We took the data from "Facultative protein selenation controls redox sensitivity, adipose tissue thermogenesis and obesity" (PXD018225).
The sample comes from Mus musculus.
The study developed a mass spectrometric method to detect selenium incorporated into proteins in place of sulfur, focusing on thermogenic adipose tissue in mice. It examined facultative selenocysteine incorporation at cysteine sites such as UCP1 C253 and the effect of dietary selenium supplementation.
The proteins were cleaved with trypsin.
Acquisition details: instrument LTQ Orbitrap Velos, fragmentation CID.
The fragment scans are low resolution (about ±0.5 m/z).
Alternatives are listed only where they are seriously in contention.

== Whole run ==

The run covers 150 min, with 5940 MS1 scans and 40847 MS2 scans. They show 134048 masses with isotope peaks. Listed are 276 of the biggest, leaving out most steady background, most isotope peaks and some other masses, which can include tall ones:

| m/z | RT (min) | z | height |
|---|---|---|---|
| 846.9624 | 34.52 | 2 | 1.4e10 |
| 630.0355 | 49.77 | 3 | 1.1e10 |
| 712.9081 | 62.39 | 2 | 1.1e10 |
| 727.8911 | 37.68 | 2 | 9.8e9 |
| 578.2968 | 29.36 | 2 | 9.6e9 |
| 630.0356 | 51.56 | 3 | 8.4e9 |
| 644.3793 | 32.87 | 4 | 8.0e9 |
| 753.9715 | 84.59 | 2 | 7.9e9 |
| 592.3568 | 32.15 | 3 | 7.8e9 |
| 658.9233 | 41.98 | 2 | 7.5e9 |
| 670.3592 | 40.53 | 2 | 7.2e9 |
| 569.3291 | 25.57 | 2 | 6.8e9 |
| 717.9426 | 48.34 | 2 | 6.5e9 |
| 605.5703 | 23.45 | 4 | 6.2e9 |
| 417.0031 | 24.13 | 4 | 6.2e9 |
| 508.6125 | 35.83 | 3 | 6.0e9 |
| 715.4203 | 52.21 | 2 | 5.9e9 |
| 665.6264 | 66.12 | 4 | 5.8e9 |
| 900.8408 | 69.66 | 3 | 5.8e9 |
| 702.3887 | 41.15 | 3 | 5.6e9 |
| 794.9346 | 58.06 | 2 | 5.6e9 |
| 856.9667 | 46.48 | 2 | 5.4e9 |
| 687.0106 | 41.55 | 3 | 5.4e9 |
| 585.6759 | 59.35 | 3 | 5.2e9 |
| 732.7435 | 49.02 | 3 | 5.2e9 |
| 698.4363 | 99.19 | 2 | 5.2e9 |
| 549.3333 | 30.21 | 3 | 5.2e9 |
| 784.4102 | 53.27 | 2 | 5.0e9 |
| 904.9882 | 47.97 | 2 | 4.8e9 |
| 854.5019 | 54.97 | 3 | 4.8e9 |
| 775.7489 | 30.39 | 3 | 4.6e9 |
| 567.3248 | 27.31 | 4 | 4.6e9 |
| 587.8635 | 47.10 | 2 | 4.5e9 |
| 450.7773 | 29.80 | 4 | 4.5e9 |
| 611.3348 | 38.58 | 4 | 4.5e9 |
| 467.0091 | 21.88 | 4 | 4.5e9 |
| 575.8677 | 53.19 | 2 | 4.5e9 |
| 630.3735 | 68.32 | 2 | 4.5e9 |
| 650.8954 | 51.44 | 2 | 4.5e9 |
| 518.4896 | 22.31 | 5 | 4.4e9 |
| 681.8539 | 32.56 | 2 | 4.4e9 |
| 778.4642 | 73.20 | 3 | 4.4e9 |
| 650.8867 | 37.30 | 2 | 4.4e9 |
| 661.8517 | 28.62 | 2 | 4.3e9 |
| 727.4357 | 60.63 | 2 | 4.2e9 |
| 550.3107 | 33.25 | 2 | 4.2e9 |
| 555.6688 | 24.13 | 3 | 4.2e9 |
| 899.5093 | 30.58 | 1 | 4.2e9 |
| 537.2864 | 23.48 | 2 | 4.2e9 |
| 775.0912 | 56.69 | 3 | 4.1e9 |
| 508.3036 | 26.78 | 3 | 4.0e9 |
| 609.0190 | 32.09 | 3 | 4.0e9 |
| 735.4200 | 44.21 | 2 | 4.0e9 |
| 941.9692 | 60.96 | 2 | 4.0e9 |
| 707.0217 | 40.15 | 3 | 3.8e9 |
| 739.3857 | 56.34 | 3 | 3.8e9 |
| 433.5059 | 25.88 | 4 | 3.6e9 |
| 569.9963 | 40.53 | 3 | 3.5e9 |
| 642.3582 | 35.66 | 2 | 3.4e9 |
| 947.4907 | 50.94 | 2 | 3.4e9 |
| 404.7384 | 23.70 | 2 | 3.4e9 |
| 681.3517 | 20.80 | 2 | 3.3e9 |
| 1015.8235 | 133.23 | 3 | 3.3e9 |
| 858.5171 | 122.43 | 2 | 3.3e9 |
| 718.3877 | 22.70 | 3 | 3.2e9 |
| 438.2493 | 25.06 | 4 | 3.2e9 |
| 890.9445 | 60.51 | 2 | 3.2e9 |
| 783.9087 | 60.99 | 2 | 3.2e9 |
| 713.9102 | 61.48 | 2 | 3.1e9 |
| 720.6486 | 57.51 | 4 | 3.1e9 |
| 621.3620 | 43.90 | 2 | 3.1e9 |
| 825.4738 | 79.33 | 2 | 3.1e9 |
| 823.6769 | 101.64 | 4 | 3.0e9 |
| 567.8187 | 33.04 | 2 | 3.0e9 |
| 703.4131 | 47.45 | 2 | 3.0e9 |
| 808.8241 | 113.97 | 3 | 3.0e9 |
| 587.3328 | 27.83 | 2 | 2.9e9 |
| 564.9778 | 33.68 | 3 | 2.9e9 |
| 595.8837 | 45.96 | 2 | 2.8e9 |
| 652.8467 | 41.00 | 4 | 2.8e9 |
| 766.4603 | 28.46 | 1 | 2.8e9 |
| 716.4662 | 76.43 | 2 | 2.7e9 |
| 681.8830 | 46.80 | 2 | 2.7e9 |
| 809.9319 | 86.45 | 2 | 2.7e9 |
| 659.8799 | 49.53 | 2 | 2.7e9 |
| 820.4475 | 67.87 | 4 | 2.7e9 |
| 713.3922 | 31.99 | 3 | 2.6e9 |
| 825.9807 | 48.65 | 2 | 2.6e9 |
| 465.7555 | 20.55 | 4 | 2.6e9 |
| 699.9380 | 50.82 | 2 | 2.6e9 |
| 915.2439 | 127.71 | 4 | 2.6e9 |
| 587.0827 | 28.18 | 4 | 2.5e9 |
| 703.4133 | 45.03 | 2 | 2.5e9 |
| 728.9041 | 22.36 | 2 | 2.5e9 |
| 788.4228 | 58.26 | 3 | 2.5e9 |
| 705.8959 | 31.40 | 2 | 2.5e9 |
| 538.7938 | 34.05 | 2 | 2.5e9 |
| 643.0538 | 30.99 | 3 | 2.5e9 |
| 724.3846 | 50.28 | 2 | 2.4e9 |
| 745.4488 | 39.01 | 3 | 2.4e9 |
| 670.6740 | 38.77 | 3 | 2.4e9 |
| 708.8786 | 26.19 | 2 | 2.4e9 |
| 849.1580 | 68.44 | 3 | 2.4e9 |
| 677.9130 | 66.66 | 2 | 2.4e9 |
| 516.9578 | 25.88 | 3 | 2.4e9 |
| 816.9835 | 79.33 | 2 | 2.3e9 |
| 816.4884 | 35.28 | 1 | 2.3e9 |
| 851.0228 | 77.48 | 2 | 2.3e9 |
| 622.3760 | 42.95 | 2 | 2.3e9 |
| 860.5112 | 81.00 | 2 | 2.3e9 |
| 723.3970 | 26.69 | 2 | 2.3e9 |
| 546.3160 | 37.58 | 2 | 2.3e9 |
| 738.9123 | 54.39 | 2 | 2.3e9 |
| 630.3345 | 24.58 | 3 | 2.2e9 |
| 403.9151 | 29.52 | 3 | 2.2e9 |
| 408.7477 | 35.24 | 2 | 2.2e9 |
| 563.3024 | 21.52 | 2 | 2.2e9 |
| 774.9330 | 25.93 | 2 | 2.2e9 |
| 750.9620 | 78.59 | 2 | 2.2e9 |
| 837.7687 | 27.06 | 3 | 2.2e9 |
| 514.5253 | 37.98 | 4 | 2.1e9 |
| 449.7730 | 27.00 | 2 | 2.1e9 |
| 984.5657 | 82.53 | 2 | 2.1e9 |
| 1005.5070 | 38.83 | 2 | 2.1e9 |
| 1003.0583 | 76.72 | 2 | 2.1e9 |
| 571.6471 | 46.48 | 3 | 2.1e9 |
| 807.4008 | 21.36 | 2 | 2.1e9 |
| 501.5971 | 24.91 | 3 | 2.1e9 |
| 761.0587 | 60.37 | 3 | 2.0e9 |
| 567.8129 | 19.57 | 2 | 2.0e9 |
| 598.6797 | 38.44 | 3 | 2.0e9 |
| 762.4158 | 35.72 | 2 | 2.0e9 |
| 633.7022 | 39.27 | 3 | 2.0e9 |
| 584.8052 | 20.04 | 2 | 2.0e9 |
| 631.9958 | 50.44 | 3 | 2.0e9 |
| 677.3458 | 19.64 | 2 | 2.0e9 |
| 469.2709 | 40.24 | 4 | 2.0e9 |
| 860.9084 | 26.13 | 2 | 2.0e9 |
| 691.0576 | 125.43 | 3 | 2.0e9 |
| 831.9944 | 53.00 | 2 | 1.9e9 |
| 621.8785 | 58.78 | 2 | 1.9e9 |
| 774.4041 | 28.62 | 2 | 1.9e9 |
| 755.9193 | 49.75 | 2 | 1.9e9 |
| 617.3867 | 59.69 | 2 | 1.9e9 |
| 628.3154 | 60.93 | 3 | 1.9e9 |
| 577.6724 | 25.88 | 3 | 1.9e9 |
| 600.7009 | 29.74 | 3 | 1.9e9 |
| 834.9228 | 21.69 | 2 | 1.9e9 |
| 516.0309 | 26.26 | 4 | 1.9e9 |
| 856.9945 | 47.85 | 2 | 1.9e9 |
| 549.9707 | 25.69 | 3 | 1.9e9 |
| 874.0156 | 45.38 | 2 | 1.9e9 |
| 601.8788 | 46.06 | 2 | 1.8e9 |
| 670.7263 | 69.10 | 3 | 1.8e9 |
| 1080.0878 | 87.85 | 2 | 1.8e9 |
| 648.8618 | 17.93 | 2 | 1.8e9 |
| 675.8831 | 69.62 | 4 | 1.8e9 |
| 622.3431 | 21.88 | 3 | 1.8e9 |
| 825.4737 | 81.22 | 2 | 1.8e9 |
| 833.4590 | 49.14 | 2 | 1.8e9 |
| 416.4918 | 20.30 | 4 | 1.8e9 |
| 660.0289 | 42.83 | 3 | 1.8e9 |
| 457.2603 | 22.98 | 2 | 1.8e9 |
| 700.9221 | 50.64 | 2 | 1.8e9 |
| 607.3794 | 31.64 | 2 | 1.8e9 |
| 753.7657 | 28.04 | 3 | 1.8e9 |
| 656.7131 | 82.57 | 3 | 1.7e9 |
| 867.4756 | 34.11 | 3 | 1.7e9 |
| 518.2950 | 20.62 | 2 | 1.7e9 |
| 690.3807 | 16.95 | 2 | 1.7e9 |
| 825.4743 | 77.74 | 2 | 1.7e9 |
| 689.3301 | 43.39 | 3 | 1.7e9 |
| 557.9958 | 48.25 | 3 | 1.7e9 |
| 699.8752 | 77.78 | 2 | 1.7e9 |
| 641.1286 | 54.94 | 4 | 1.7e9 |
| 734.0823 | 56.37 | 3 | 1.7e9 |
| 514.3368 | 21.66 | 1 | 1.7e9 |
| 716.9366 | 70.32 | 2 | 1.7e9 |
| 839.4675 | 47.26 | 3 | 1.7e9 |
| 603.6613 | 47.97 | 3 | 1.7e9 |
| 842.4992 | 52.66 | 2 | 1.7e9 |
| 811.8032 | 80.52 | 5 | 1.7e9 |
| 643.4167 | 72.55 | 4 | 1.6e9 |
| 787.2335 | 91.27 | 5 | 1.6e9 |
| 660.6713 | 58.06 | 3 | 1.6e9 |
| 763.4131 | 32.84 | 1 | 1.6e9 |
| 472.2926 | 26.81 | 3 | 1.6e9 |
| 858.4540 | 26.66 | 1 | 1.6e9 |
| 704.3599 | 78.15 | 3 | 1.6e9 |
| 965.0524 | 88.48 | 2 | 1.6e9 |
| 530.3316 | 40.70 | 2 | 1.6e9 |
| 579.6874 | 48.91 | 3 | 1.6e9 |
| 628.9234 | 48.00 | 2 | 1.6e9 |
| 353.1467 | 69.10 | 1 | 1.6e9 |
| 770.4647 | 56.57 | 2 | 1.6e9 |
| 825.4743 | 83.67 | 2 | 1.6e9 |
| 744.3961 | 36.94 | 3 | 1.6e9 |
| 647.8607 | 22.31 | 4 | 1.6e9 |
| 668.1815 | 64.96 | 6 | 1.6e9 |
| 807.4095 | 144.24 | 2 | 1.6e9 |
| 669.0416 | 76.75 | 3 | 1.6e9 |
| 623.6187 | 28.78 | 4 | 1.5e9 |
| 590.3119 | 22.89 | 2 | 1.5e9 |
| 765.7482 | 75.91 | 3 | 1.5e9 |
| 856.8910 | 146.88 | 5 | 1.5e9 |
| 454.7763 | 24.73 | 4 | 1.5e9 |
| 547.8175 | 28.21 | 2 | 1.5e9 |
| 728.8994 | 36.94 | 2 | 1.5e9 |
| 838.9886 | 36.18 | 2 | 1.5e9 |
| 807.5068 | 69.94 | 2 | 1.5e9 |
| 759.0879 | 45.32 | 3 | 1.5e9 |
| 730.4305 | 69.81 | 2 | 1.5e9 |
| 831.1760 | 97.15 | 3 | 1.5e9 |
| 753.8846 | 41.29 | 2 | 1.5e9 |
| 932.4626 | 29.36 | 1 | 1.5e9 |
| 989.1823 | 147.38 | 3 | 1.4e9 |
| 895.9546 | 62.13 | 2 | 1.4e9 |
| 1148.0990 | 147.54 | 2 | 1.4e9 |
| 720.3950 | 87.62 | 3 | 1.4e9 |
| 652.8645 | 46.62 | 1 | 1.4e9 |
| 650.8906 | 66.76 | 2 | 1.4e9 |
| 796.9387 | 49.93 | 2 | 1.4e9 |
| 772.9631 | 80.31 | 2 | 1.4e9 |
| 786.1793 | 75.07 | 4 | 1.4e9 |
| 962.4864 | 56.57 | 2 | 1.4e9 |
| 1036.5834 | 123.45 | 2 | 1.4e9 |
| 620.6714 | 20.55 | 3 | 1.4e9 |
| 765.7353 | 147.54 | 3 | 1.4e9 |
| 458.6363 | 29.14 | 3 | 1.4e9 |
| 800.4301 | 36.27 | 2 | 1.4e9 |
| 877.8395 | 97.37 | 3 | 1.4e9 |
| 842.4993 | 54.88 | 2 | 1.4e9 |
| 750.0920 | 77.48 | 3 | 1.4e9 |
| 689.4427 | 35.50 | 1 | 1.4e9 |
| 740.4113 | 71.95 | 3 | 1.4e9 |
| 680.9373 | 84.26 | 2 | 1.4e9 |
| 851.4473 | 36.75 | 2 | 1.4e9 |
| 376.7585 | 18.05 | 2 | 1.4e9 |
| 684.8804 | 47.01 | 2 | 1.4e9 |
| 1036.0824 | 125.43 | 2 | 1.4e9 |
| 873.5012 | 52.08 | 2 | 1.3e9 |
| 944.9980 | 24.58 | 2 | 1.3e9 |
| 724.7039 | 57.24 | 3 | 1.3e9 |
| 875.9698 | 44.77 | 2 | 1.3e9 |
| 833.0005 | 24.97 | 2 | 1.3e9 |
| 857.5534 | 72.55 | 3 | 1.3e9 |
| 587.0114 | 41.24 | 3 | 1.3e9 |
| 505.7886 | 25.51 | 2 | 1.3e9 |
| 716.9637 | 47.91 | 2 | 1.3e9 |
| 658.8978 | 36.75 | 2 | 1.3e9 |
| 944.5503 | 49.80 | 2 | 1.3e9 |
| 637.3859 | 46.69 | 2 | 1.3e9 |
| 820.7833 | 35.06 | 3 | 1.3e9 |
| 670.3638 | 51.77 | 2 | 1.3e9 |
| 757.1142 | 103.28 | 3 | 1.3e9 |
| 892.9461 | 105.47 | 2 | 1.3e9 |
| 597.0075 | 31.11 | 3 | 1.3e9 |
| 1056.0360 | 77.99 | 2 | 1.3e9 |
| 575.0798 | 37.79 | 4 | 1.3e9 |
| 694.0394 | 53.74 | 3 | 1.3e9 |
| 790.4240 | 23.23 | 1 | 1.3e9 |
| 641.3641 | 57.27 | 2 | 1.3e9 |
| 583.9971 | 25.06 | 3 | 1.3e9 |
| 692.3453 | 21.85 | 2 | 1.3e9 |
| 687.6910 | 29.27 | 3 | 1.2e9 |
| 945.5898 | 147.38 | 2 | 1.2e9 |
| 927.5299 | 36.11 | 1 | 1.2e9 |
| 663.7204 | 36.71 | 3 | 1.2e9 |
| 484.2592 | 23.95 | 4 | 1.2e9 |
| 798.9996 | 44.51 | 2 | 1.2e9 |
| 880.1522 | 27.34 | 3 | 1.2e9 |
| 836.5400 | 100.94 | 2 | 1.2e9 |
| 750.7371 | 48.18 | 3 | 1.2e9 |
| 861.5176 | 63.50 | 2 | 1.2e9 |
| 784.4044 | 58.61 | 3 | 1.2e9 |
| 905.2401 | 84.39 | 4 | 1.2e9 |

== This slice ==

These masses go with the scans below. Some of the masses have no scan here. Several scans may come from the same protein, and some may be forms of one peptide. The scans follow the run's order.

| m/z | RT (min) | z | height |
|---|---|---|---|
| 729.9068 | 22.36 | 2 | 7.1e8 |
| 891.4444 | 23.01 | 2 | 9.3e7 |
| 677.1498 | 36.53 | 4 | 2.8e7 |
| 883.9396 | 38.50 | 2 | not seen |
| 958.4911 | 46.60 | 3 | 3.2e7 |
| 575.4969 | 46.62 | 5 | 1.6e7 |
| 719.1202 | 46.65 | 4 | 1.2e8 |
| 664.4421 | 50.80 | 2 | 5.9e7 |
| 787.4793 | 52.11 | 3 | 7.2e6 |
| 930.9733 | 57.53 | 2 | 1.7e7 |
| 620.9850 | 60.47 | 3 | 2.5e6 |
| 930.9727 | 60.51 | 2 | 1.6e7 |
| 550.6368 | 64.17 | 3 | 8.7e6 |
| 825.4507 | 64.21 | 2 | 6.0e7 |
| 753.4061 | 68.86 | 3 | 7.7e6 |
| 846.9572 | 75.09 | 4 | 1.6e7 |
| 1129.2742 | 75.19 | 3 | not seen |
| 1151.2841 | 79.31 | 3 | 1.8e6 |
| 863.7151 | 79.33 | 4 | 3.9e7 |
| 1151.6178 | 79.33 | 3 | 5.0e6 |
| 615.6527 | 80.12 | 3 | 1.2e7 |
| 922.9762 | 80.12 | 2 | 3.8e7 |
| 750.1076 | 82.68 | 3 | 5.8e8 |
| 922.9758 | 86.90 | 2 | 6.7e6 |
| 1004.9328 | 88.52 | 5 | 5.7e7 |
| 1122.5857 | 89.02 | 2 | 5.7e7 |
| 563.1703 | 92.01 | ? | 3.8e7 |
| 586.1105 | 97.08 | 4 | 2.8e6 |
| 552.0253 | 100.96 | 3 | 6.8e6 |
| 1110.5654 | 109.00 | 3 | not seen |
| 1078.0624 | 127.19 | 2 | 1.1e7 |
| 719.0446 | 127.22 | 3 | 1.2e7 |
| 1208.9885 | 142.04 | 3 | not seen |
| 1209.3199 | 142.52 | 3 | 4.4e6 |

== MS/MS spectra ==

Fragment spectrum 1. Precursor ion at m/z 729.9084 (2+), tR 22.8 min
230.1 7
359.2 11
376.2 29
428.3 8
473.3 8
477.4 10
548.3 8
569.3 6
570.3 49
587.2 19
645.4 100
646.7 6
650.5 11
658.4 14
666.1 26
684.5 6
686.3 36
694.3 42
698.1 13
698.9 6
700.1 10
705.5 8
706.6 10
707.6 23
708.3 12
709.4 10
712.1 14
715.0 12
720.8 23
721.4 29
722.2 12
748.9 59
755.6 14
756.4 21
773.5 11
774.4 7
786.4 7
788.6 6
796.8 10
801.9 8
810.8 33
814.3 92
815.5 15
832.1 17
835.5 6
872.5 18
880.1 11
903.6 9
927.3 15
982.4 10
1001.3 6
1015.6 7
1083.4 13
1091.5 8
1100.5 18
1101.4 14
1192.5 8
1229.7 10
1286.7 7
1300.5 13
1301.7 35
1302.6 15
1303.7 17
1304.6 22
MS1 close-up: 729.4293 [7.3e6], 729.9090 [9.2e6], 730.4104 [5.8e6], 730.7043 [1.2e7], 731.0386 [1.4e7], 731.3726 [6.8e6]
Labelled peaks:
* 376.2 = y1
* 477.4 = y2
* 548.3 = y3
* 645.4 = y4
* 773.5 = y5
* 872.5 = y6
* 1100.5 = y7
* 359.2 = b1
* 587.2 = b2
* 686.3 = b3
* 814.3 = b4
* 982.4 = b6
* 1083.4 = b7
* 756.4 = y5-NH3
* 569.3 = b2-H2O
* 658.4 = a3
* 786.4 = a4
* 720.8 = parent-H2O++
* 815.5 = b4 isotope
* 1101.4 = y7 isotope
Peptide call: (+229.16)-EC(+125.05)VQPATK(+229.16)
Assignment confidence: high, 99%
Other candidates: none found

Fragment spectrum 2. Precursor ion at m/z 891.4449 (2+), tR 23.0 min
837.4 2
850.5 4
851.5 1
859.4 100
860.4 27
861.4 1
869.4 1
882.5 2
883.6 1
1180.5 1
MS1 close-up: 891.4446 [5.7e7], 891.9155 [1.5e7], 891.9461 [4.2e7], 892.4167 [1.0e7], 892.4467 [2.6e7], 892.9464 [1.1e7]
Labelled peaks:
* 882.5 = parent-H2O++
Peptide call: (+229.16)-TGTLTTNQM(+15.99)SVC(+125.05)R
Assignment confidence: low, 60%
Other candidates: something else, low, 40%

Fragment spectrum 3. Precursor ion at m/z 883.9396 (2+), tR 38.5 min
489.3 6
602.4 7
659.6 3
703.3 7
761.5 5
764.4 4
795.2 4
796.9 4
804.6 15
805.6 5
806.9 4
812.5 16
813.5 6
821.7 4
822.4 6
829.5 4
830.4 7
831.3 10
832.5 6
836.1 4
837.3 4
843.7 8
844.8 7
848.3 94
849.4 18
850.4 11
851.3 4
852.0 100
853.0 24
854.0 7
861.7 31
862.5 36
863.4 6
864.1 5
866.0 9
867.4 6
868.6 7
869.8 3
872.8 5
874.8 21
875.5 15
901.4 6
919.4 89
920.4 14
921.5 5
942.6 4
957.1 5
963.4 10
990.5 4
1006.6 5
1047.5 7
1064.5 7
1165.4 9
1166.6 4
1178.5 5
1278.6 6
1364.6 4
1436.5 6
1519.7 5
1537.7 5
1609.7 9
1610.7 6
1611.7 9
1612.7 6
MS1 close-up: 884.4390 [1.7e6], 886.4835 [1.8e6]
Labelled peaks:
* 848.3 = y6
* 963.4 = y7
* 1064.5 = y8
* 1165.4 = y9
* 1278.6 = y10
* 489.3 = b3
* 602.4 = b4
* 804.6 = b6
* 919.4 = b7
* 1047.5 = b8
* 1178.5 = b9
* 1364.6 = b11
* 830.4 = y6-H2O
* 831.3 = y6-NH3
* 901.4 = b7-H2O
* 874.8 = parent-H2O++
* 805.6 = b6 isotope
* 832.5 = y6-NH3 isotope
* 849.4 = y6 isotope
* 920.4 = b7 isotope
* 1166.6 = y9 isotope
Peptide call: (+229.16)-TGTLTTN(+0.98)QMSVC(+125.05)R
Assignment confidence: high, 99%
Other candidates: none found

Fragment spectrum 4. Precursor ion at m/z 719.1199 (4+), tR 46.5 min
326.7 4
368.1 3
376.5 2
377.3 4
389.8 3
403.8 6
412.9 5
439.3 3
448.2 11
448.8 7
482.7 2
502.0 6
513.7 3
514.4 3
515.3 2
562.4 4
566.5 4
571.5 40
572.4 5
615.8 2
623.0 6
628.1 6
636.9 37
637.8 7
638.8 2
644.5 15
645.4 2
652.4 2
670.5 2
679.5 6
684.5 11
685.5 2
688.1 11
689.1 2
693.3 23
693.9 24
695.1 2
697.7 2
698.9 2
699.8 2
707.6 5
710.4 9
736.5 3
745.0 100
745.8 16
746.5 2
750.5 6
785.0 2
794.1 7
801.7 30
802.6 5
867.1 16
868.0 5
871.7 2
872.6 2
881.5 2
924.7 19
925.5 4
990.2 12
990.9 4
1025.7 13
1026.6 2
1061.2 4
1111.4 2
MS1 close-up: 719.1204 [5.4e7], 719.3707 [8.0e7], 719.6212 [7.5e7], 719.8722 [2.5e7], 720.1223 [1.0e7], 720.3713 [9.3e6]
Labelled peaks:
* 644.5 = y8++
* 688.1 = y9++
* 745.0 = y11++
* 801.7 = y12++
* 867.1 = y13++
* 924.7 = y14++
* 990.2 = y15++
* 1025.7 = y16++
* 1061.2 = y17++
* 652.4 = b4
* 448.2 = b7++
* 571.5 = b9++
* 636.9 = b10++
* 693.3 = b11++
* 750.5 = b13++
* 794.1 = b14++
* 684.5 = b11-H2O++
Peptide call: (+229.16)-TAIHTAAMDMLGGSGVENQC(+125.05)RK(+229.16)
Assignment confidence: high, 99%
Other candidates: none found

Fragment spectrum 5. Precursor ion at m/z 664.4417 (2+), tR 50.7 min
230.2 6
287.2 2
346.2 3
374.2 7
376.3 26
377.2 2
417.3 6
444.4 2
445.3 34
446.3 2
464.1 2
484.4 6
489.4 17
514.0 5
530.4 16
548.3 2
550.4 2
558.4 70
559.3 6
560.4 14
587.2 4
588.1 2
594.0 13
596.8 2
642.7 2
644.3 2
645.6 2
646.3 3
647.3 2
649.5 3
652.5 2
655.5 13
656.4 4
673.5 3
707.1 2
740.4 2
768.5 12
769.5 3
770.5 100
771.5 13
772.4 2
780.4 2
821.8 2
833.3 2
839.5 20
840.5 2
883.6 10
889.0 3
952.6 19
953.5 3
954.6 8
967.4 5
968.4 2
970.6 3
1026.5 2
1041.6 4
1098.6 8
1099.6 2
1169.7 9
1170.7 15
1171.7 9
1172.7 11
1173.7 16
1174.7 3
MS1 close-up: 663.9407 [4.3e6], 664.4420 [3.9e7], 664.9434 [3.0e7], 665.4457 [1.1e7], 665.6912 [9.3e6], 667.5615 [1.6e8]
Labelled peaks:
* 376.3 = y1
* 489.4 = y2
* 560.4 = y3
* 673.5 = y4
* 770.5 = y5
* 883.6 = y6
* 954.6 = y7
* 1041.6 = y8
* 287.2 = b1
* 374.2 = b2
* 445.3 = b3
* 558.4 = b4
* 768.5 = b6
* 839.5 = b7
* 952.6 = b8
* 346.2 = a2
* 417.3 = a3
* 530.4 = a4
* 377.2 = y1 isotope
* 446.3 = b3 isotope
* 559.3 = b4 isotope
* 769.5 = b6 isotope
* 771.5 = y5 isotope
* 840.5 = b7 isotope
* 953.5 = b8 isotope
Peptide call: (+229.16)-GSALPLAIK(+229.16)
Assignment confidence: high, 99%
Other candidates: none found

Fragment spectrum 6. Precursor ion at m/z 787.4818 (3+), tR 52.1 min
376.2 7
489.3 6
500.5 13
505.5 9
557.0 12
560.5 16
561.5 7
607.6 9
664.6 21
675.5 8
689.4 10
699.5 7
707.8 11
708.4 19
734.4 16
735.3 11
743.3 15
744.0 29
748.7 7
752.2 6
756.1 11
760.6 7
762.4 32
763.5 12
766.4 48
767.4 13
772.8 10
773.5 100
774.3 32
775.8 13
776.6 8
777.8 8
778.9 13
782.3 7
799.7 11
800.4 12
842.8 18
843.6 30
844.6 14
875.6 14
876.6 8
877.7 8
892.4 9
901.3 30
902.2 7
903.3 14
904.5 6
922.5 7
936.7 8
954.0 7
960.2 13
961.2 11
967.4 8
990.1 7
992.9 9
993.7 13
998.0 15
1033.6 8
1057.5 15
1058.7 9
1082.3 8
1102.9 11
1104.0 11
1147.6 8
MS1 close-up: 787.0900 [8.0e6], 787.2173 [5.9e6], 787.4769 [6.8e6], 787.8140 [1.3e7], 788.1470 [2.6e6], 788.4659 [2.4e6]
Labelled peaks:
* 376.2 = y1
* 489.3 = y2
* 560.5 = y3
* 675.5 = y4
* 762.4 = y5
* 875.6 = y6
* 1033.6 = y8
* 1147.6 = y9
* 500.5 = b5++
* 557.0 = b6++
* 607.6 = b7++
* 664.6 = b8++
* 800.4 = b11++
* 843.6 = b12++
* 901.3 = b13++
* 936.7 = b14++
* 561.5 = y3 isotope
* 763.5 = y5 isotope
* 876.6 = y6 isotope
Peptide call: (+229.16)-K(+229.16)GNIQLTNSAISDALK(+229.16)
Assignment confidence: high, 99%
Other candidates: none found

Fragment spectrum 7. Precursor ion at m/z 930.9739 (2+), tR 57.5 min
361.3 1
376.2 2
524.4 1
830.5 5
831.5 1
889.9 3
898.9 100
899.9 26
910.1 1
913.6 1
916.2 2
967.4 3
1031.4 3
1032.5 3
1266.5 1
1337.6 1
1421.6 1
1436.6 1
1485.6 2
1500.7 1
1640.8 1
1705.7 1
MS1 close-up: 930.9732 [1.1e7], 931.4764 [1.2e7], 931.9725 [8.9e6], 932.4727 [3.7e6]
Labelled peaks:
* 376.2 = y1
* 830.5 = y4
* 1500.7 = y10
* 1031.4 = b7
* 1485.6 = b10
* 831.5 = y4 isotope
Peptide call: (+229.16)-MYASM(+15.99)SDC(+125.05)LIK(+229.16)
Assignment confidence: fairly high, 90%
Other candidates: none found

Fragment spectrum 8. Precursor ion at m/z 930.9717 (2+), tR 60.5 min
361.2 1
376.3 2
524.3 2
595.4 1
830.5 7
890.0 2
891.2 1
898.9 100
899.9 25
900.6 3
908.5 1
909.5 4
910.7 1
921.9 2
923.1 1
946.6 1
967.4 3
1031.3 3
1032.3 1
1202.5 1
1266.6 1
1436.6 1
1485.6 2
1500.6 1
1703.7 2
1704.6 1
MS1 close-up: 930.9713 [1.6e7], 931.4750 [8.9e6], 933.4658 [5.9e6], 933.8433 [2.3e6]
The same precursor as scan 7, but 3 min later. Recurring here: scan 7's b7, b10, y1 and y4.
Labelled peaks:
* 376.3 = y1
* 830.5 = y4
* 361.2 = b1
* 1031.3 = b7
* 1485.6 = b10
* 1032.3 = b7 isotope
Peptide call: (+229.16)-MYASM(+15.99)SDC(+125.05)LIK(+229.16)
Assignment confidence: fairly high, 90%
Other candidates: none found

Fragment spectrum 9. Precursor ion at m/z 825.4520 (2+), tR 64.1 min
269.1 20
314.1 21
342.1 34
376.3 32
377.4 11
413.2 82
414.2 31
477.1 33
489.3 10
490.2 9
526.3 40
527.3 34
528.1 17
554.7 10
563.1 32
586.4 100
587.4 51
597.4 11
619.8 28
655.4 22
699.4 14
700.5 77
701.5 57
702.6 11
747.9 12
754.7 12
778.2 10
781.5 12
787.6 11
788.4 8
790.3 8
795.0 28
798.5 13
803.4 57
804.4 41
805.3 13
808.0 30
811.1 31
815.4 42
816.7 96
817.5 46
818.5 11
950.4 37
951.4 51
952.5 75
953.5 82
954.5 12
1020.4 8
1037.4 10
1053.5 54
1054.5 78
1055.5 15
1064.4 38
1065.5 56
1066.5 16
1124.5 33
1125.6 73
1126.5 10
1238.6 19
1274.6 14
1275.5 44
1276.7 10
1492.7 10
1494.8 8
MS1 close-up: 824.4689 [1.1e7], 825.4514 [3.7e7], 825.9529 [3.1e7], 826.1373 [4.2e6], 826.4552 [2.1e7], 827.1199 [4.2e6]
Labelled peaks:
* 376.3 = y1
* 489.3 = y2
* 586.4 = y3
* 700.5 = y4
* 815.4 = y5
* 952.5 = y6
* 1053.5 = y7
* 1124.5 = y8
* 563.1 = y8++
* 619.8 = y9++
* 655.4 = y10++
* 342.1 = b2
* 413.2 = b3
* 526.3 = b4
* 597.4 = b5
* 950.4 = b8
* 1064.4 = b9
* 1274.6 = b11
* 314.1 = a2
* 816.7 = parent-H2O++
* 377.4 = y1 isotope
* 414.2 = b3 isotope
* 587.4 = y3 isotope
Peptide call: C(+125.05)LALATHDNPLK(+229.16)
Assignment confidence: high, 99%
Other candidates: none found

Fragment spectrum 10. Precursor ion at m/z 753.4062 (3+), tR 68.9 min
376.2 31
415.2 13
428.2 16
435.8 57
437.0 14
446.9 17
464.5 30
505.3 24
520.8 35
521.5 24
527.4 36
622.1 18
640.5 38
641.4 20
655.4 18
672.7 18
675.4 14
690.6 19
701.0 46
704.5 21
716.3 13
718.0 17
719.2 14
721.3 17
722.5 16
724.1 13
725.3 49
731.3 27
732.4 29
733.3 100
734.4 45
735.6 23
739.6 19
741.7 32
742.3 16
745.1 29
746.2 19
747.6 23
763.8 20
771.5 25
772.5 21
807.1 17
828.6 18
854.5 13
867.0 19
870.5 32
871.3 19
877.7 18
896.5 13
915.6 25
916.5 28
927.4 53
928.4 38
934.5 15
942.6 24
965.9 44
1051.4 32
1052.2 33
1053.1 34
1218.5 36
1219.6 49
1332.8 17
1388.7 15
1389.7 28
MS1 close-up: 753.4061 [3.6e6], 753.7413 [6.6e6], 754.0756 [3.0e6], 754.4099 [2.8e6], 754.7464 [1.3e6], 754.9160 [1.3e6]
Labelled peaks:
* 376.2 = y1
* 505.3 = y2
* 733.3 = y3
* 870.5 = y4
* 435.8 = y4++
* 927.4 = y5
* 464.5 = y5++
* 520.8 = y6++
* 622.1 = y8++
* 672.7 = y9++
* 965.9 = y15++
* 428.2 = b2
* 527.4 = b3
* 640.5 = b4
* 771.5 = b5
* 828.6 = b6
* 915.6 = b7
* 1218.5 = b10
* 1388.7 = b12
* 877.7 = b14++
* 716.3 = y3-NH3 or y10++
* 747.6 = parent-H2O+++
* 641.4 = b4 isotope
* 734.4 = y3 isotope
* 871.3 = y4 isotope
* 928.4 = y5 isotope
Peptide call: (+229.16)-VVVLMGSTSDLGHC(+125.05)EK(+229.16)
Assignment confidence: high, 99%
Other candidates: none found

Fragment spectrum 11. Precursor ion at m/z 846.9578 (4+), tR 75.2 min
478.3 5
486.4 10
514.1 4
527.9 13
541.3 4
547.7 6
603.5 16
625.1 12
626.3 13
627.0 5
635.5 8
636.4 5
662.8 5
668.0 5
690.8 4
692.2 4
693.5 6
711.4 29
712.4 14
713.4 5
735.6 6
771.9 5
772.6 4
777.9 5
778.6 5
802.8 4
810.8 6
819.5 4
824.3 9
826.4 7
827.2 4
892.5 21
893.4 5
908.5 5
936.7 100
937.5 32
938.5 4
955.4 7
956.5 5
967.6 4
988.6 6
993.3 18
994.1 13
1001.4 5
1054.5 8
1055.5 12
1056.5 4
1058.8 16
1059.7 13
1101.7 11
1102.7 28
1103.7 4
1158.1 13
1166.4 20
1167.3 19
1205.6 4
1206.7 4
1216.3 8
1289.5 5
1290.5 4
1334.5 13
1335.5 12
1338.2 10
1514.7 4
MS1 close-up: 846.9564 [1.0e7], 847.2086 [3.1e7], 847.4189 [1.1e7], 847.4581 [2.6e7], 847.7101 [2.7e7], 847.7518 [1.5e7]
Labelled peaks:
* 908.5 = y8
* 1055.5 = y9
* 824.3 = y12++
* 936.7 = y14++
* 625.1 = y14+++
* 993.3 = y15++
* 1058.8 = y16++
* 1166.4 = y18++
* 892.5 = y21+++
* 486.4 = b2
* 711.4 = b4
* 955.4 = b6
* 1054.5 = b7
* 635.5 = b9++
* 693.5 = b4-H2O
* 712.4 = b4 isotope
* 956.5 = b6 isotope
* 1056.5 = y9 isotope
Peptide call: (+229.16)-QQPQPFVQSMLPQK(+229.16)PHFGAVEETFR
Assignment confidence: high, 99%
Other candidates: none found

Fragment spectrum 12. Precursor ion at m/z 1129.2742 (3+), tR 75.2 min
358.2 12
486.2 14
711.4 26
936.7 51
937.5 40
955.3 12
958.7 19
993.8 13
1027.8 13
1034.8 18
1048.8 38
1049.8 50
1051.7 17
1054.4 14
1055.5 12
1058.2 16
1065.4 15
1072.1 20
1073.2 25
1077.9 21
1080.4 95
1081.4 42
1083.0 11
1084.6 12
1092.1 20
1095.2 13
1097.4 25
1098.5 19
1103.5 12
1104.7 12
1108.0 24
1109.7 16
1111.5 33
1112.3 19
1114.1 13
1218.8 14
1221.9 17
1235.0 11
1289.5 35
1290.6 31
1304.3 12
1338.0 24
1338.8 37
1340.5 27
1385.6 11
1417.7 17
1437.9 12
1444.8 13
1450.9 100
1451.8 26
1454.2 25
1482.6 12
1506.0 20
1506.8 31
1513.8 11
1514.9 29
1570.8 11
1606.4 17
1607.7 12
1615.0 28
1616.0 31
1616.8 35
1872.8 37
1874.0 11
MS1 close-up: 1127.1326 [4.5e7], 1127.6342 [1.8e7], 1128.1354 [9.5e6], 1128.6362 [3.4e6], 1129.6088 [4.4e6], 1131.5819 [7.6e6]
Labelled peaks:
* 936.7 = y14++
* 1338.0 = y21++
* 358.2 = b1
* 486.2 = b2
* 711.4 = b4
* 1054.4 = b7
* 1513.8 = b11
* 1048.8 = b14++
* 1097.4 = b15++
* 1417.7 = b21++
* 1049.8 = y16-H2O++
* 1289.5 = y11 or y20++
Peptide call: (+229.16)-QQPQPFVQSMLPQK(+229.16)PHFGAVEETFR selected as M+1
Assignment confidence: low, 40%
Other candidates: (+229.16)-QQPQPFVQSMLPQ(+0.98)K(+229.16)PHFGAVEETFR, low, 40%; (+229.16)-QQPQPFVQ(+0.98)SMLPQK(+229.16)PHFGAVEETFR, very low, 5%; something else, very low, 15%

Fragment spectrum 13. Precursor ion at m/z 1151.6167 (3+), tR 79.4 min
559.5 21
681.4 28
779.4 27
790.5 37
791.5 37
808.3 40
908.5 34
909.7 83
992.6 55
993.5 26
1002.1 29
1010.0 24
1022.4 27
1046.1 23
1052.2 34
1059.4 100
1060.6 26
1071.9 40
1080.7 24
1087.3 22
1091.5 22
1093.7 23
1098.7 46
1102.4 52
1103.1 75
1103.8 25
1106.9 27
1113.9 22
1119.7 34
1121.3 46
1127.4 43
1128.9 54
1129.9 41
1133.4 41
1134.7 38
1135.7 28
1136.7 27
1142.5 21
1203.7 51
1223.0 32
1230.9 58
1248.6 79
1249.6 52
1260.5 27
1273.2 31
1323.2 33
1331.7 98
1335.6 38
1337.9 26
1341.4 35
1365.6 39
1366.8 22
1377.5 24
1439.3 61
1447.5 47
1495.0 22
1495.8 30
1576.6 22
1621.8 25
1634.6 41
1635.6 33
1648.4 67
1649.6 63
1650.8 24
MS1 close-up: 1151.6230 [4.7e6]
Labelled peaks:
* 790.5 = y5
* 992.6 = y7
* 909.7 = y12++
* 1059.4 = y15++
* 1103.1 = y16++
* 1273.2 = y19++
* 1447.5 = y22++
* 1576.6 = y24++
* 779.4 = b5
* 908.5 = b6
* 1022.4 = b7
* 1248.6 = b9
* 1335.6 = b10
* 1634.6 = b13
* 1052.2 = b17++
* 1230.9 = b18++
* 1331.7 = b20++
* 1093.7 = y16-H2O++
* 559.5 = b3 or y3-NH3
* 993.5 = y7 isotope
* 1249.6 = b9 isotope
* 1635.6 = b13 isotope
Peptide call: (+229.16)-AEEGYENLLSPSDM(+15.99)AHIK(+229.16)SDTLISK(+229.16) selected as M+1
Assignment confidence: fairly high, 85%
Other candidates: (+229.16)-AEEGYEN(+0.98)LLSPSDM(+15.99)AHIK(+229.16)SDTLISK(+229.16), very low, 10%

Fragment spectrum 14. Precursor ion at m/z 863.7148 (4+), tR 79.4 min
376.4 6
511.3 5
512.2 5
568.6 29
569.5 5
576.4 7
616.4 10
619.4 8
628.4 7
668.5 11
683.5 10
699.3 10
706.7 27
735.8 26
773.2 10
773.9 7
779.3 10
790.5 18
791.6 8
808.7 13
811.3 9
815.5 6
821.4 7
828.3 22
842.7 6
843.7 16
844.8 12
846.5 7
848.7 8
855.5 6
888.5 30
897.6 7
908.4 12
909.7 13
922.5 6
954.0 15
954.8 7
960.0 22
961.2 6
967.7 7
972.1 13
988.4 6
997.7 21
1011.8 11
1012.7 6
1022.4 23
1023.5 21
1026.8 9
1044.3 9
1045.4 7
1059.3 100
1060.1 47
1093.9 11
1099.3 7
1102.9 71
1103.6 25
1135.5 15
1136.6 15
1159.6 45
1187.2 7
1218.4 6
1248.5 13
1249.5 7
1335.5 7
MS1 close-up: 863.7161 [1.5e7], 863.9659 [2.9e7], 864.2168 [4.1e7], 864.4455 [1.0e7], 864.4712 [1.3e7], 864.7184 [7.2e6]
Labelled peaks:
* 376.4 = y1
* 576.4 = y3
* 790.5 = y5
* 909.7 = y12++
* 1059.3 = y15++
* 706.7 = y15+++
* 1102.9 = y16++
* 735.8 = y16+++
* 1159.6 = y17++
* 773.2 = y17+++
* 616.4 = b4
* 779.3 = b5
* 908.4 = b6
* 1022.4 = b7
* 1135.5 = b8
* 1248.5 = b9
* 1335.5 = b10
* 888.5 = y6-NH3 or b20+++
* 791.6 = y5 isotope
* 1249.5 = b9 isotope
Peptide call: (+229.16)-AEEGYENLLSPSDM(+15.99)AHIK(+229.16)SDTLISK(+229.16)
Assignment confidence: fairly high, 90%
Other candidates: none found

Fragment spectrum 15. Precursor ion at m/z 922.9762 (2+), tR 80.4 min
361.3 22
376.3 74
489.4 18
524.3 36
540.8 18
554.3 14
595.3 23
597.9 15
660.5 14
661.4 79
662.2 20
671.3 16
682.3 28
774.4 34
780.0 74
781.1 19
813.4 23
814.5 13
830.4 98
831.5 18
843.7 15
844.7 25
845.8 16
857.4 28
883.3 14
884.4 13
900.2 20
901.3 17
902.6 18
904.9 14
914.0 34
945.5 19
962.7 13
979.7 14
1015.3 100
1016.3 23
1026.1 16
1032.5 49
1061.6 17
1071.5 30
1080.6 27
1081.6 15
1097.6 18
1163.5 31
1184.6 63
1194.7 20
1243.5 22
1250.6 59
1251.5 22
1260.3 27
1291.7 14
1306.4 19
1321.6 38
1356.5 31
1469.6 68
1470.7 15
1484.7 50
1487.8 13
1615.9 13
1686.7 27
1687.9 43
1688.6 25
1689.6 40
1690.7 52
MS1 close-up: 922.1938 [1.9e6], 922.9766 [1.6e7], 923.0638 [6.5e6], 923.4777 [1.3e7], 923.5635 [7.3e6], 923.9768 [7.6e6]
Compared with scan 8, this peptide measures about 15.99 Da lighter. Recurring here: that scan's b1, y1 and y4. Shifted by that mass: that scan's b7 to 1015.3, b10 to 1469.6.
Labelled peaks:
* 376.3 = y1
* 489.4 = y2
* 830.4 = y4
* 945.5 = y5
* 1032.5 = y6
* 1163.5 = y7
* 1250.6 = y8
* 1321.6 = y9
* 661.4 = y9++
* 1484.7 = y10
* 361.3 = b1
* 524.3 = b2
* 595.3 = b3
* 682.3 = b4
* 900.2 = b6
* 1015.3 = b7
* 1243.5 = b8
* 1356.5 = b9
* 1469.6 = b10
* 813.4 = y4-NH3 or b5
* 914.0 = parent-H2O++
* 831.5 = y4 isotope
* 1016.3 = b7 isotope
* 1251.5 = y8 isotope
* 1470.7 = b10 isotope
Peptide call: (+229.16)-MYASMSDC(+125.05)LIK(+229.16)
Assignment confidence: high, 99%
Other candidates: none found

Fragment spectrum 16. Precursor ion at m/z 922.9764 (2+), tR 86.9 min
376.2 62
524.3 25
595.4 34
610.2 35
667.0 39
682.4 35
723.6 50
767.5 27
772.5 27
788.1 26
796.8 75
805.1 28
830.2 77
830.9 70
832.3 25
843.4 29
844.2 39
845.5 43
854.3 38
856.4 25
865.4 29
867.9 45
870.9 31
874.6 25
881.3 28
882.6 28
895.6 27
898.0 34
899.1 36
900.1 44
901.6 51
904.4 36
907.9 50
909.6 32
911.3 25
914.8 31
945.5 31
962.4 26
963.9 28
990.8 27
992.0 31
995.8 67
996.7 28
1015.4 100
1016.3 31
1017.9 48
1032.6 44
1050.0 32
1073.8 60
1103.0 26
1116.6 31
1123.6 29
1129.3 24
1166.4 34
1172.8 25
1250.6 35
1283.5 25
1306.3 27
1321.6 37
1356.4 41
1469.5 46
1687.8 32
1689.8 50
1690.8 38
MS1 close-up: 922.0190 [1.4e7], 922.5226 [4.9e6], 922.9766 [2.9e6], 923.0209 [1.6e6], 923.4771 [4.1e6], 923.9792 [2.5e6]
Same precursor as scan 15, but 6 min later. Shared peaks include that scan's b9, b10, y1, y4, y5, y6, y8 and y9.
Labelled peaks:
* 376.2 = y1
* 830.2 = y4
* 945.5 = y5
* 1032.6 = y6
* 1250.6 = y8
* 1321.6 = y9
* 524.3 = b2
* 595.4 = b3
* 682.4 = b4
* 1015.4 = b7
* 1356.4 = b9
* 1469.5 = b10
* 1016.3 = b7 isotope
Peptide call: (+229.16)-MYASMSDC(+125.05)LIK(+229.16)
Assignment confidence: high, 99%
Other candidates: none found

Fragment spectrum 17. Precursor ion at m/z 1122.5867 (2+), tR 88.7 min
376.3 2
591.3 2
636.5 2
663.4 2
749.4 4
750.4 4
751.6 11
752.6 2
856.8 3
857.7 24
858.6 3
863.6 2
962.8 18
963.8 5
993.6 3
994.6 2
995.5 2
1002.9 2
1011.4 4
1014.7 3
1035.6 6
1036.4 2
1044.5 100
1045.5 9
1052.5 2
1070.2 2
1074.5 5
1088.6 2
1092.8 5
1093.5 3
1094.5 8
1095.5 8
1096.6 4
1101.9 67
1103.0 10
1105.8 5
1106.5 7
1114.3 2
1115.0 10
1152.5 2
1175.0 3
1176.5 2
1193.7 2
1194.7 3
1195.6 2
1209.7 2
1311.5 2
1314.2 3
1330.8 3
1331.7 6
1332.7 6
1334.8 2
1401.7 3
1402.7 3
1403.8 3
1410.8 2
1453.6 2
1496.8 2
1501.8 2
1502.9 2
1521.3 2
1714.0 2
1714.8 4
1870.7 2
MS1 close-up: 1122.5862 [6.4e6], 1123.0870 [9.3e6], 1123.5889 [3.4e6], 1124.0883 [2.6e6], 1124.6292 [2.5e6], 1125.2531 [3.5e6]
Labelled peaks: no ion series assigned
Peptide call: not identified

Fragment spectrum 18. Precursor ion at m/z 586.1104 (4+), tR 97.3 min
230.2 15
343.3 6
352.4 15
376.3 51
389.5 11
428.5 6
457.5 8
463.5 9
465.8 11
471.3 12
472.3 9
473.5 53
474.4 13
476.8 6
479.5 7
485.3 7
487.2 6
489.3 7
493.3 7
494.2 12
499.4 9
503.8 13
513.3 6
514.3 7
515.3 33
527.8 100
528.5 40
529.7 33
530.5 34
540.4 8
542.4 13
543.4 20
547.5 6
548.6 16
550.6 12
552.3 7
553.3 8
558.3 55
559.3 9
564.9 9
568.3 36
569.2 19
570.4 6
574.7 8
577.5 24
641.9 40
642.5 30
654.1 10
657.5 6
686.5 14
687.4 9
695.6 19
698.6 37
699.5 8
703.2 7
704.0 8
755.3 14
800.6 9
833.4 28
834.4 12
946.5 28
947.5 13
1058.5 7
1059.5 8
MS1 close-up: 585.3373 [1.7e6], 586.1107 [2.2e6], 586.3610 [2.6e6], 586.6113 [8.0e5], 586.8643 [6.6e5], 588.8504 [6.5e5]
Labelled peaks:
* 376.3 = y1
* 479.5 = y4++
* 527.8 = y5++
* 641.9 = y7++
* 428.5 = y7+++
* 698.6 = y8++
* 755.3 = y9++
* 503.8 = y9+++
* 343.3 = b1
* 686.5 = b4
* 833.4 = b5
* 946.5 = b6
* 1059.5 = b7
* 530.5 = b7++
* 834.4 = b5 isotope
* 947.5 = b6 isotope
Peptide call: (+229.16)-LDDLFILVEPSHK(+229.16)K(+229.16)
Assignment confidence: high, 99%
Other candidates: none found

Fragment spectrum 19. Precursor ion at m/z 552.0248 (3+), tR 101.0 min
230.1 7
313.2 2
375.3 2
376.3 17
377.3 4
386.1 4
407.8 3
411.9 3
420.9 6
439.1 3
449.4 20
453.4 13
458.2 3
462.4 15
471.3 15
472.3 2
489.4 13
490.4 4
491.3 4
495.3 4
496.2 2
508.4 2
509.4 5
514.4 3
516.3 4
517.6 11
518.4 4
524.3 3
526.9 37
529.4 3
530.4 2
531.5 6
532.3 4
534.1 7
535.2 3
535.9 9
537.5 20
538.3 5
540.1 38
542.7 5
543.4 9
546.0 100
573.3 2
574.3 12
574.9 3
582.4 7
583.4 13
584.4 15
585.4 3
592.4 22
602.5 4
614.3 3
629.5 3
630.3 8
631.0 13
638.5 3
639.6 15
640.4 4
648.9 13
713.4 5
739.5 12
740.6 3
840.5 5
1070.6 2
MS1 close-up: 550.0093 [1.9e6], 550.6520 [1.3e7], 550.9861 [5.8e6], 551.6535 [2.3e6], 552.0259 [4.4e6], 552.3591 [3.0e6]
Labelled peaks:
* 376.3 = y1
* 489.4 = y2
* 602.5 = y3
* 592.4 = y8++
* 471.3 = b2
* 462.4 = b6++
* 526.9 = b7++
* 584.4 = y3-H2O
* 631.0 = b9-H2O++
* 540.1 = a3
* 453.4 = b2-H2O or b6-H2O++
* 583.4 = b8++ or y8-H2O++
* 546.0 = parent-H2O+++
* 377.3 = y1 isotope
* 472.3 = b2 isotope
* 490.4 = y2 isotope
Peptide call: (+229.16)-IQPEILELIK(+229.16)
Assignment confidence: low, 50%
Other candidates: something else, low, 50%

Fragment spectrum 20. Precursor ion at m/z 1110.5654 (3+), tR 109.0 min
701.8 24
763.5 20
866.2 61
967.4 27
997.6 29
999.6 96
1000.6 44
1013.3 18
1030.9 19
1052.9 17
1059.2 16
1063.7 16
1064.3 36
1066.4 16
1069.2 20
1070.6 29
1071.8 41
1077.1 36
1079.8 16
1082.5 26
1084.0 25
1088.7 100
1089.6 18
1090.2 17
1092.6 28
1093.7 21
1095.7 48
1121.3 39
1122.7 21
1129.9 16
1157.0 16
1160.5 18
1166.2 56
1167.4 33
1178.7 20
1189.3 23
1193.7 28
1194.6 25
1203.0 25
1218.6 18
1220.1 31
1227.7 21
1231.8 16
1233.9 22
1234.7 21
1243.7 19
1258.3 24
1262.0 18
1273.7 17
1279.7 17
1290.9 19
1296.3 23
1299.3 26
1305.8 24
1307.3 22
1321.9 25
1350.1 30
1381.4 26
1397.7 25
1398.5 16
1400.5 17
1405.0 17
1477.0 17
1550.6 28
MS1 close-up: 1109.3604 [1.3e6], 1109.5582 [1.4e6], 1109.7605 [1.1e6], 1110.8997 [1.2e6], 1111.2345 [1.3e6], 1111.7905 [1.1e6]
Labelled peaks:
* 999.6 = y7
* 1070.6 = y8
* 1233.9 = y9
* 1350.1 = y22++
* 1273.7 = b9
* 1299.3 = b22++
* 1121.3 = b18-H2O++
* 1000.6 = y7 isotope
* 1234.7 = y9 isotope
Peptide call: (+229.16)-VEGDTC(+125.05)SLNEFSITGSTYAPIGEVQK(+229.16) selected as M+1
Assignment confidence: low, 60%
Other candidates: something else, low, 40%

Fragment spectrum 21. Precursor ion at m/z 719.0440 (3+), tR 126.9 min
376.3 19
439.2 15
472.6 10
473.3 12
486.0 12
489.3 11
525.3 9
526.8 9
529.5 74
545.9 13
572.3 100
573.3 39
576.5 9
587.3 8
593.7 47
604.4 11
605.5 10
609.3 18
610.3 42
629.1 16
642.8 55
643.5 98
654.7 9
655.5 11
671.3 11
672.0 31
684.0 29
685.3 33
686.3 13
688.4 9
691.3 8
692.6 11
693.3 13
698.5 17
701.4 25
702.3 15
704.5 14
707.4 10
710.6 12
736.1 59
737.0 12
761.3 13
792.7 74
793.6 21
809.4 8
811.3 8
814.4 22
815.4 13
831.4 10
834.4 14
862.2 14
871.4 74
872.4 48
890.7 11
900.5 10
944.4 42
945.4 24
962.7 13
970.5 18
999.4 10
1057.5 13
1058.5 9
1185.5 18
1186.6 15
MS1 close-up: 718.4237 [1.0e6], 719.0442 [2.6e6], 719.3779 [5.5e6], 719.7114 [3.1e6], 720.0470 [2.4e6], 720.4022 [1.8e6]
Labelled peaks:
* 572.3 = y5
* 685.3 = y6
* 814.4 = y7
* 871.4 = y8
* 970.5 = y9
* 486.0 = y9++
* 831.4 = b4
* 944.4 = b5
* 1057.5 = b6
* 1185.5 = b7
* 642.8 = b8++
* 671.3 = b9++
* 736.1 = b10++
* 792.7 = b11++
* 962.7 = b14++
* 573.3 = y5 isotope
* 686.3 = y6 isotope
* 815.4 = y7 isotope
* 872.4 = y8 isotope
* 945.4 = b5 isotope
* 1058.5 = b6 isotope
* 1186.6 = b7 isotope
Peptide call: (+229.16)-MLC(+125.05)EILQVGELPNEGR
Assignment confidence: high, 99%
Other candidates: none found

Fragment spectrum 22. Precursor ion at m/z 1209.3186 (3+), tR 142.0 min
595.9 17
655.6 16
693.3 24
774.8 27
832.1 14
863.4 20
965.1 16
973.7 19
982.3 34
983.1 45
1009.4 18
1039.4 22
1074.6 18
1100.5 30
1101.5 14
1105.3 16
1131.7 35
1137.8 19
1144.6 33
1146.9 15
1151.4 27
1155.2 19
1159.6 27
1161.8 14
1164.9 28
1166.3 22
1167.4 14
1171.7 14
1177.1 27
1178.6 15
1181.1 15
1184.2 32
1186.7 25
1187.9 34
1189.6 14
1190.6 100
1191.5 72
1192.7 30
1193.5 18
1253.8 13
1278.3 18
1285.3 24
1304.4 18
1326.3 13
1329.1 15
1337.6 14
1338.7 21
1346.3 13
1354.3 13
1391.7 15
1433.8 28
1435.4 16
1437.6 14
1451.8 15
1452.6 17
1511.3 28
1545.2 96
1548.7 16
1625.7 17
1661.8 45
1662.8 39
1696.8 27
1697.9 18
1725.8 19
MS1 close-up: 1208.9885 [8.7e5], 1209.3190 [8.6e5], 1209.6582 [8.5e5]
Labelled peaks: no ion series assigned
Peptide call: not identified

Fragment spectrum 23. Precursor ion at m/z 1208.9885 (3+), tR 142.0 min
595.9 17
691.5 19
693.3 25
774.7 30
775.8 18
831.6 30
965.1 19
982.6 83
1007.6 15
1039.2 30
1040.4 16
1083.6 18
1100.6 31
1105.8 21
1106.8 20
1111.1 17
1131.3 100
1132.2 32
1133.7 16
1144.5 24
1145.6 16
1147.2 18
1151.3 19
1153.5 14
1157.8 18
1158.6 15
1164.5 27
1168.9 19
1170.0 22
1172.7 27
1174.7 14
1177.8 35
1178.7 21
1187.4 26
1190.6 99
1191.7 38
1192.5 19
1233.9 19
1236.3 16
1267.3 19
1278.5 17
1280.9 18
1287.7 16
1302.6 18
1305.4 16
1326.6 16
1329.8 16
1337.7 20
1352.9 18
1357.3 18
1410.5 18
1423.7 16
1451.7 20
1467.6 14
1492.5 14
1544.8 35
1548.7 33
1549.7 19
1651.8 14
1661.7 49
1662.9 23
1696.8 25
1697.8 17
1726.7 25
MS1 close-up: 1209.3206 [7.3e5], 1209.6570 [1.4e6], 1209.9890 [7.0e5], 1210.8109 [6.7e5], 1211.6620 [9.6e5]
Labelled peaks:
* 1190.6 = y8
* 595.9 = y8++
* 1337.7 = y9
* 1451.7 = y10
* 1696.8 = y13
* 982.6 = y16++
* 1039.2 = y17++
* 1467.6 = y24++
* 691.5 = b4
* 1100.6 = b8
* 1548.7 = b11
* 1661.7 = b12
* 831.6 = b12++
* 965.1 = b15++
* 1144.5 = b19++
* 1191.7 = y8 isotope
* 1549.7 = b11 isotope
* 1662.9 = b12 isotope
* 1697.8 = y13 isotope
Peptide call: (+229.16)-HPNIPNVVFWDLPGIGSTNFPPNTYLEK(+229.16)
Assignment confidence: fairly high, 90%
Other candidates: none found

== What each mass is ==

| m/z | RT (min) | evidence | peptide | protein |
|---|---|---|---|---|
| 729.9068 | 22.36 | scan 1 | (+229.16)-EC(+125.05)VQPATK(+229.16) | Atp2a2 |
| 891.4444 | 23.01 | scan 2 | (+229.16)-TGTLTTNQM(+15.99)SVC(+125.05)R (uncertain) | Atp2a2 (or a close relative), if the peptide is right |
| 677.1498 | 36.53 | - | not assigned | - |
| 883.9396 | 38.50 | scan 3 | (+229.16)-TGTLTTN(+0.98)QMSVC(+125.05)R | Atp2a2 (or a close relative) |
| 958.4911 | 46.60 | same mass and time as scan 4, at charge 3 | (+229.16)-TAIHTAAMDMLGGSGVENQC(+125.05)RK(+229.16) | Hsdl2 |
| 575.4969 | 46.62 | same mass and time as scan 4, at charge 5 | (+229.16)-TAIHTAAMDMLGGSGVENQC(+125.05)RK(+229.16) | Hsdl2 |
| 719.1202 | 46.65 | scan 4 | (+229.16)-TAIHTAAMDMLGGSGVENQC(+125.05)RK(+229.16) | Hsdl2 |
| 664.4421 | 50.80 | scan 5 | (+229.16)-GSALPLAIK(+229.16) | Plxna2 (or a close relative) |
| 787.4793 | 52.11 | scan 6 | (+229.16)-K(+229.16)GNIQLTNSAISDALK(+229.16) | Iigp1 |
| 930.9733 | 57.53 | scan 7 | (+229.16)-MYASM(+15.99)SDC(+125.05)LIK(+229.16) | Slc25a22 |
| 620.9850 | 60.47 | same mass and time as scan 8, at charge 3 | (+229.16)-MYASM(+15.99)SDC(+125.05)LIK(+229.16) | Slc25a22 |
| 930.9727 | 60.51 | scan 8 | (+229.16)-MYASM(+15.99)SDC(+125.05)LIK(+229.16) | Slc25a22 |
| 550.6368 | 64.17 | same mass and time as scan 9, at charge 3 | C(+125.05)LALATHDNPLK(+229.16) | Atp2a2 |
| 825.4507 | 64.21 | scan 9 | C(+125.05)LALATHDNPLK(+229.16) | Atp2a2 |
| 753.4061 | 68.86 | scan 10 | (+229.16)-VVVLMGSTSDLGHC(+125.05)EK(+229.16) | Paics |
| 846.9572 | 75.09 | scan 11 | (+229.16)-QQPQPFVQSMLPQK(+229.16)PHFGAVEETFR | Hsdl2 |
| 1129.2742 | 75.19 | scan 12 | (+229.16)-QQPQPFVQSMLPQK(+229.16)PHFGAVEETFR selected as M+1 (modification uncertain) | Hsdl2 |
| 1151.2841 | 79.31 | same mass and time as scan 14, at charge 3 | (+229.16)-AEEGYENLLSPSDM(+15.99)AHIK(+229.16)SDTLISK(+229.16) | Lrpap1 |
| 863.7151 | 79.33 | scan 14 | (+229.16)-AEEGYENLLSPSDM(+15.99)AHIK(+229.16)SDTLISK(+229.16) | Lrpap1 |
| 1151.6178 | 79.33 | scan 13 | (+229.16)-AEEGYENLLSPSDM(+15.99)AHIK(+229.16)SDTLISK(+229.16) selected as M+1 | Lrpap1 |
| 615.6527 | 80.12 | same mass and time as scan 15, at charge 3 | (+229.16)-MYASMSDC(+125.05)LIK(+229.16) | Slc25a22 |
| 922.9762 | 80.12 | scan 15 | (+229.16)-MYASMSDC(+125.05)LIK(+229.16) | Slc25a22 |
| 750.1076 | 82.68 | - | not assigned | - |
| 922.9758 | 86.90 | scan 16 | (+229.16)-MYASMSDC(+125.05)LIK(+229.16) | Slc25a22 |
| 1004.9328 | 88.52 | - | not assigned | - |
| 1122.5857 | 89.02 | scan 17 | not assigned | - |
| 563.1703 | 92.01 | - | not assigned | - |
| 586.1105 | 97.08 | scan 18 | (+229.16)-LDDLFILVEPSHK(+229.16)K(+229.16) | Plxna2 |
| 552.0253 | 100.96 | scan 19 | (+229.16)-IQPEILELIK(+229.16) (only a guess) | Elmo2 (or a close relative), if the peptide is right |
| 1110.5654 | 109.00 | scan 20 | (+229.16)-VEGDTC(+125.05)SLNEFSITGSTYAPIGEVQK(+229.16) selected as M+1 (uncertain) | Atp2a2, if the peptide is right |
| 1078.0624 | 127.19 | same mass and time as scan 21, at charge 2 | (+229.16)-MLC(+125.05)EILQVGELPNEGR | Elmo2 |
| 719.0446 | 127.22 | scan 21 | (+229.16)-MLC(+125.05)EILQVGELPNEGR | Elmo2 |
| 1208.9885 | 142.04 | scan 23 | (+229.16)-HPNIPNVVFWDLPGIGSTNFPPNTYLEK(+229.16) | Iigp1 |
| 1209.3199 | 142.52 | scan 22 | not assigned | - |

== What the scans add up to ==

- Scans 1, 3 and 9: 3 peptides of Sarcoplasmic/endoplasmic reticulum calcium ATPase 2 (Atp2a2, O55143). These scans cover residues 353-365, 560-571 and 997-1004 of its 1044 residues. 1 of the peptides could also come from a close relative. Scans 2 and 20 may belong here too.
- Scans 4, 11 and 12: 2 peptides of Hydroxysteroid dehydrogenase-like protein 2 (Hsdl2, Q2TPA8). These scans cover residues 199-220 and 363-387 of its 490 residues.
- Scans 5 and 18: 2 peptides of Plexin-A2 (Plxna2, P70207). These scans cover residues 142-155 and 1706-1714 of its 1894 residues. 1 of the peptides could also come from a close relative.
- Scans 6 and 23: 2 peptides of Interferon-inducible GTPase 1 (Iigp1, Q9QZ85). These scans cover residues 48-63 and 116-143 of its 413 residues.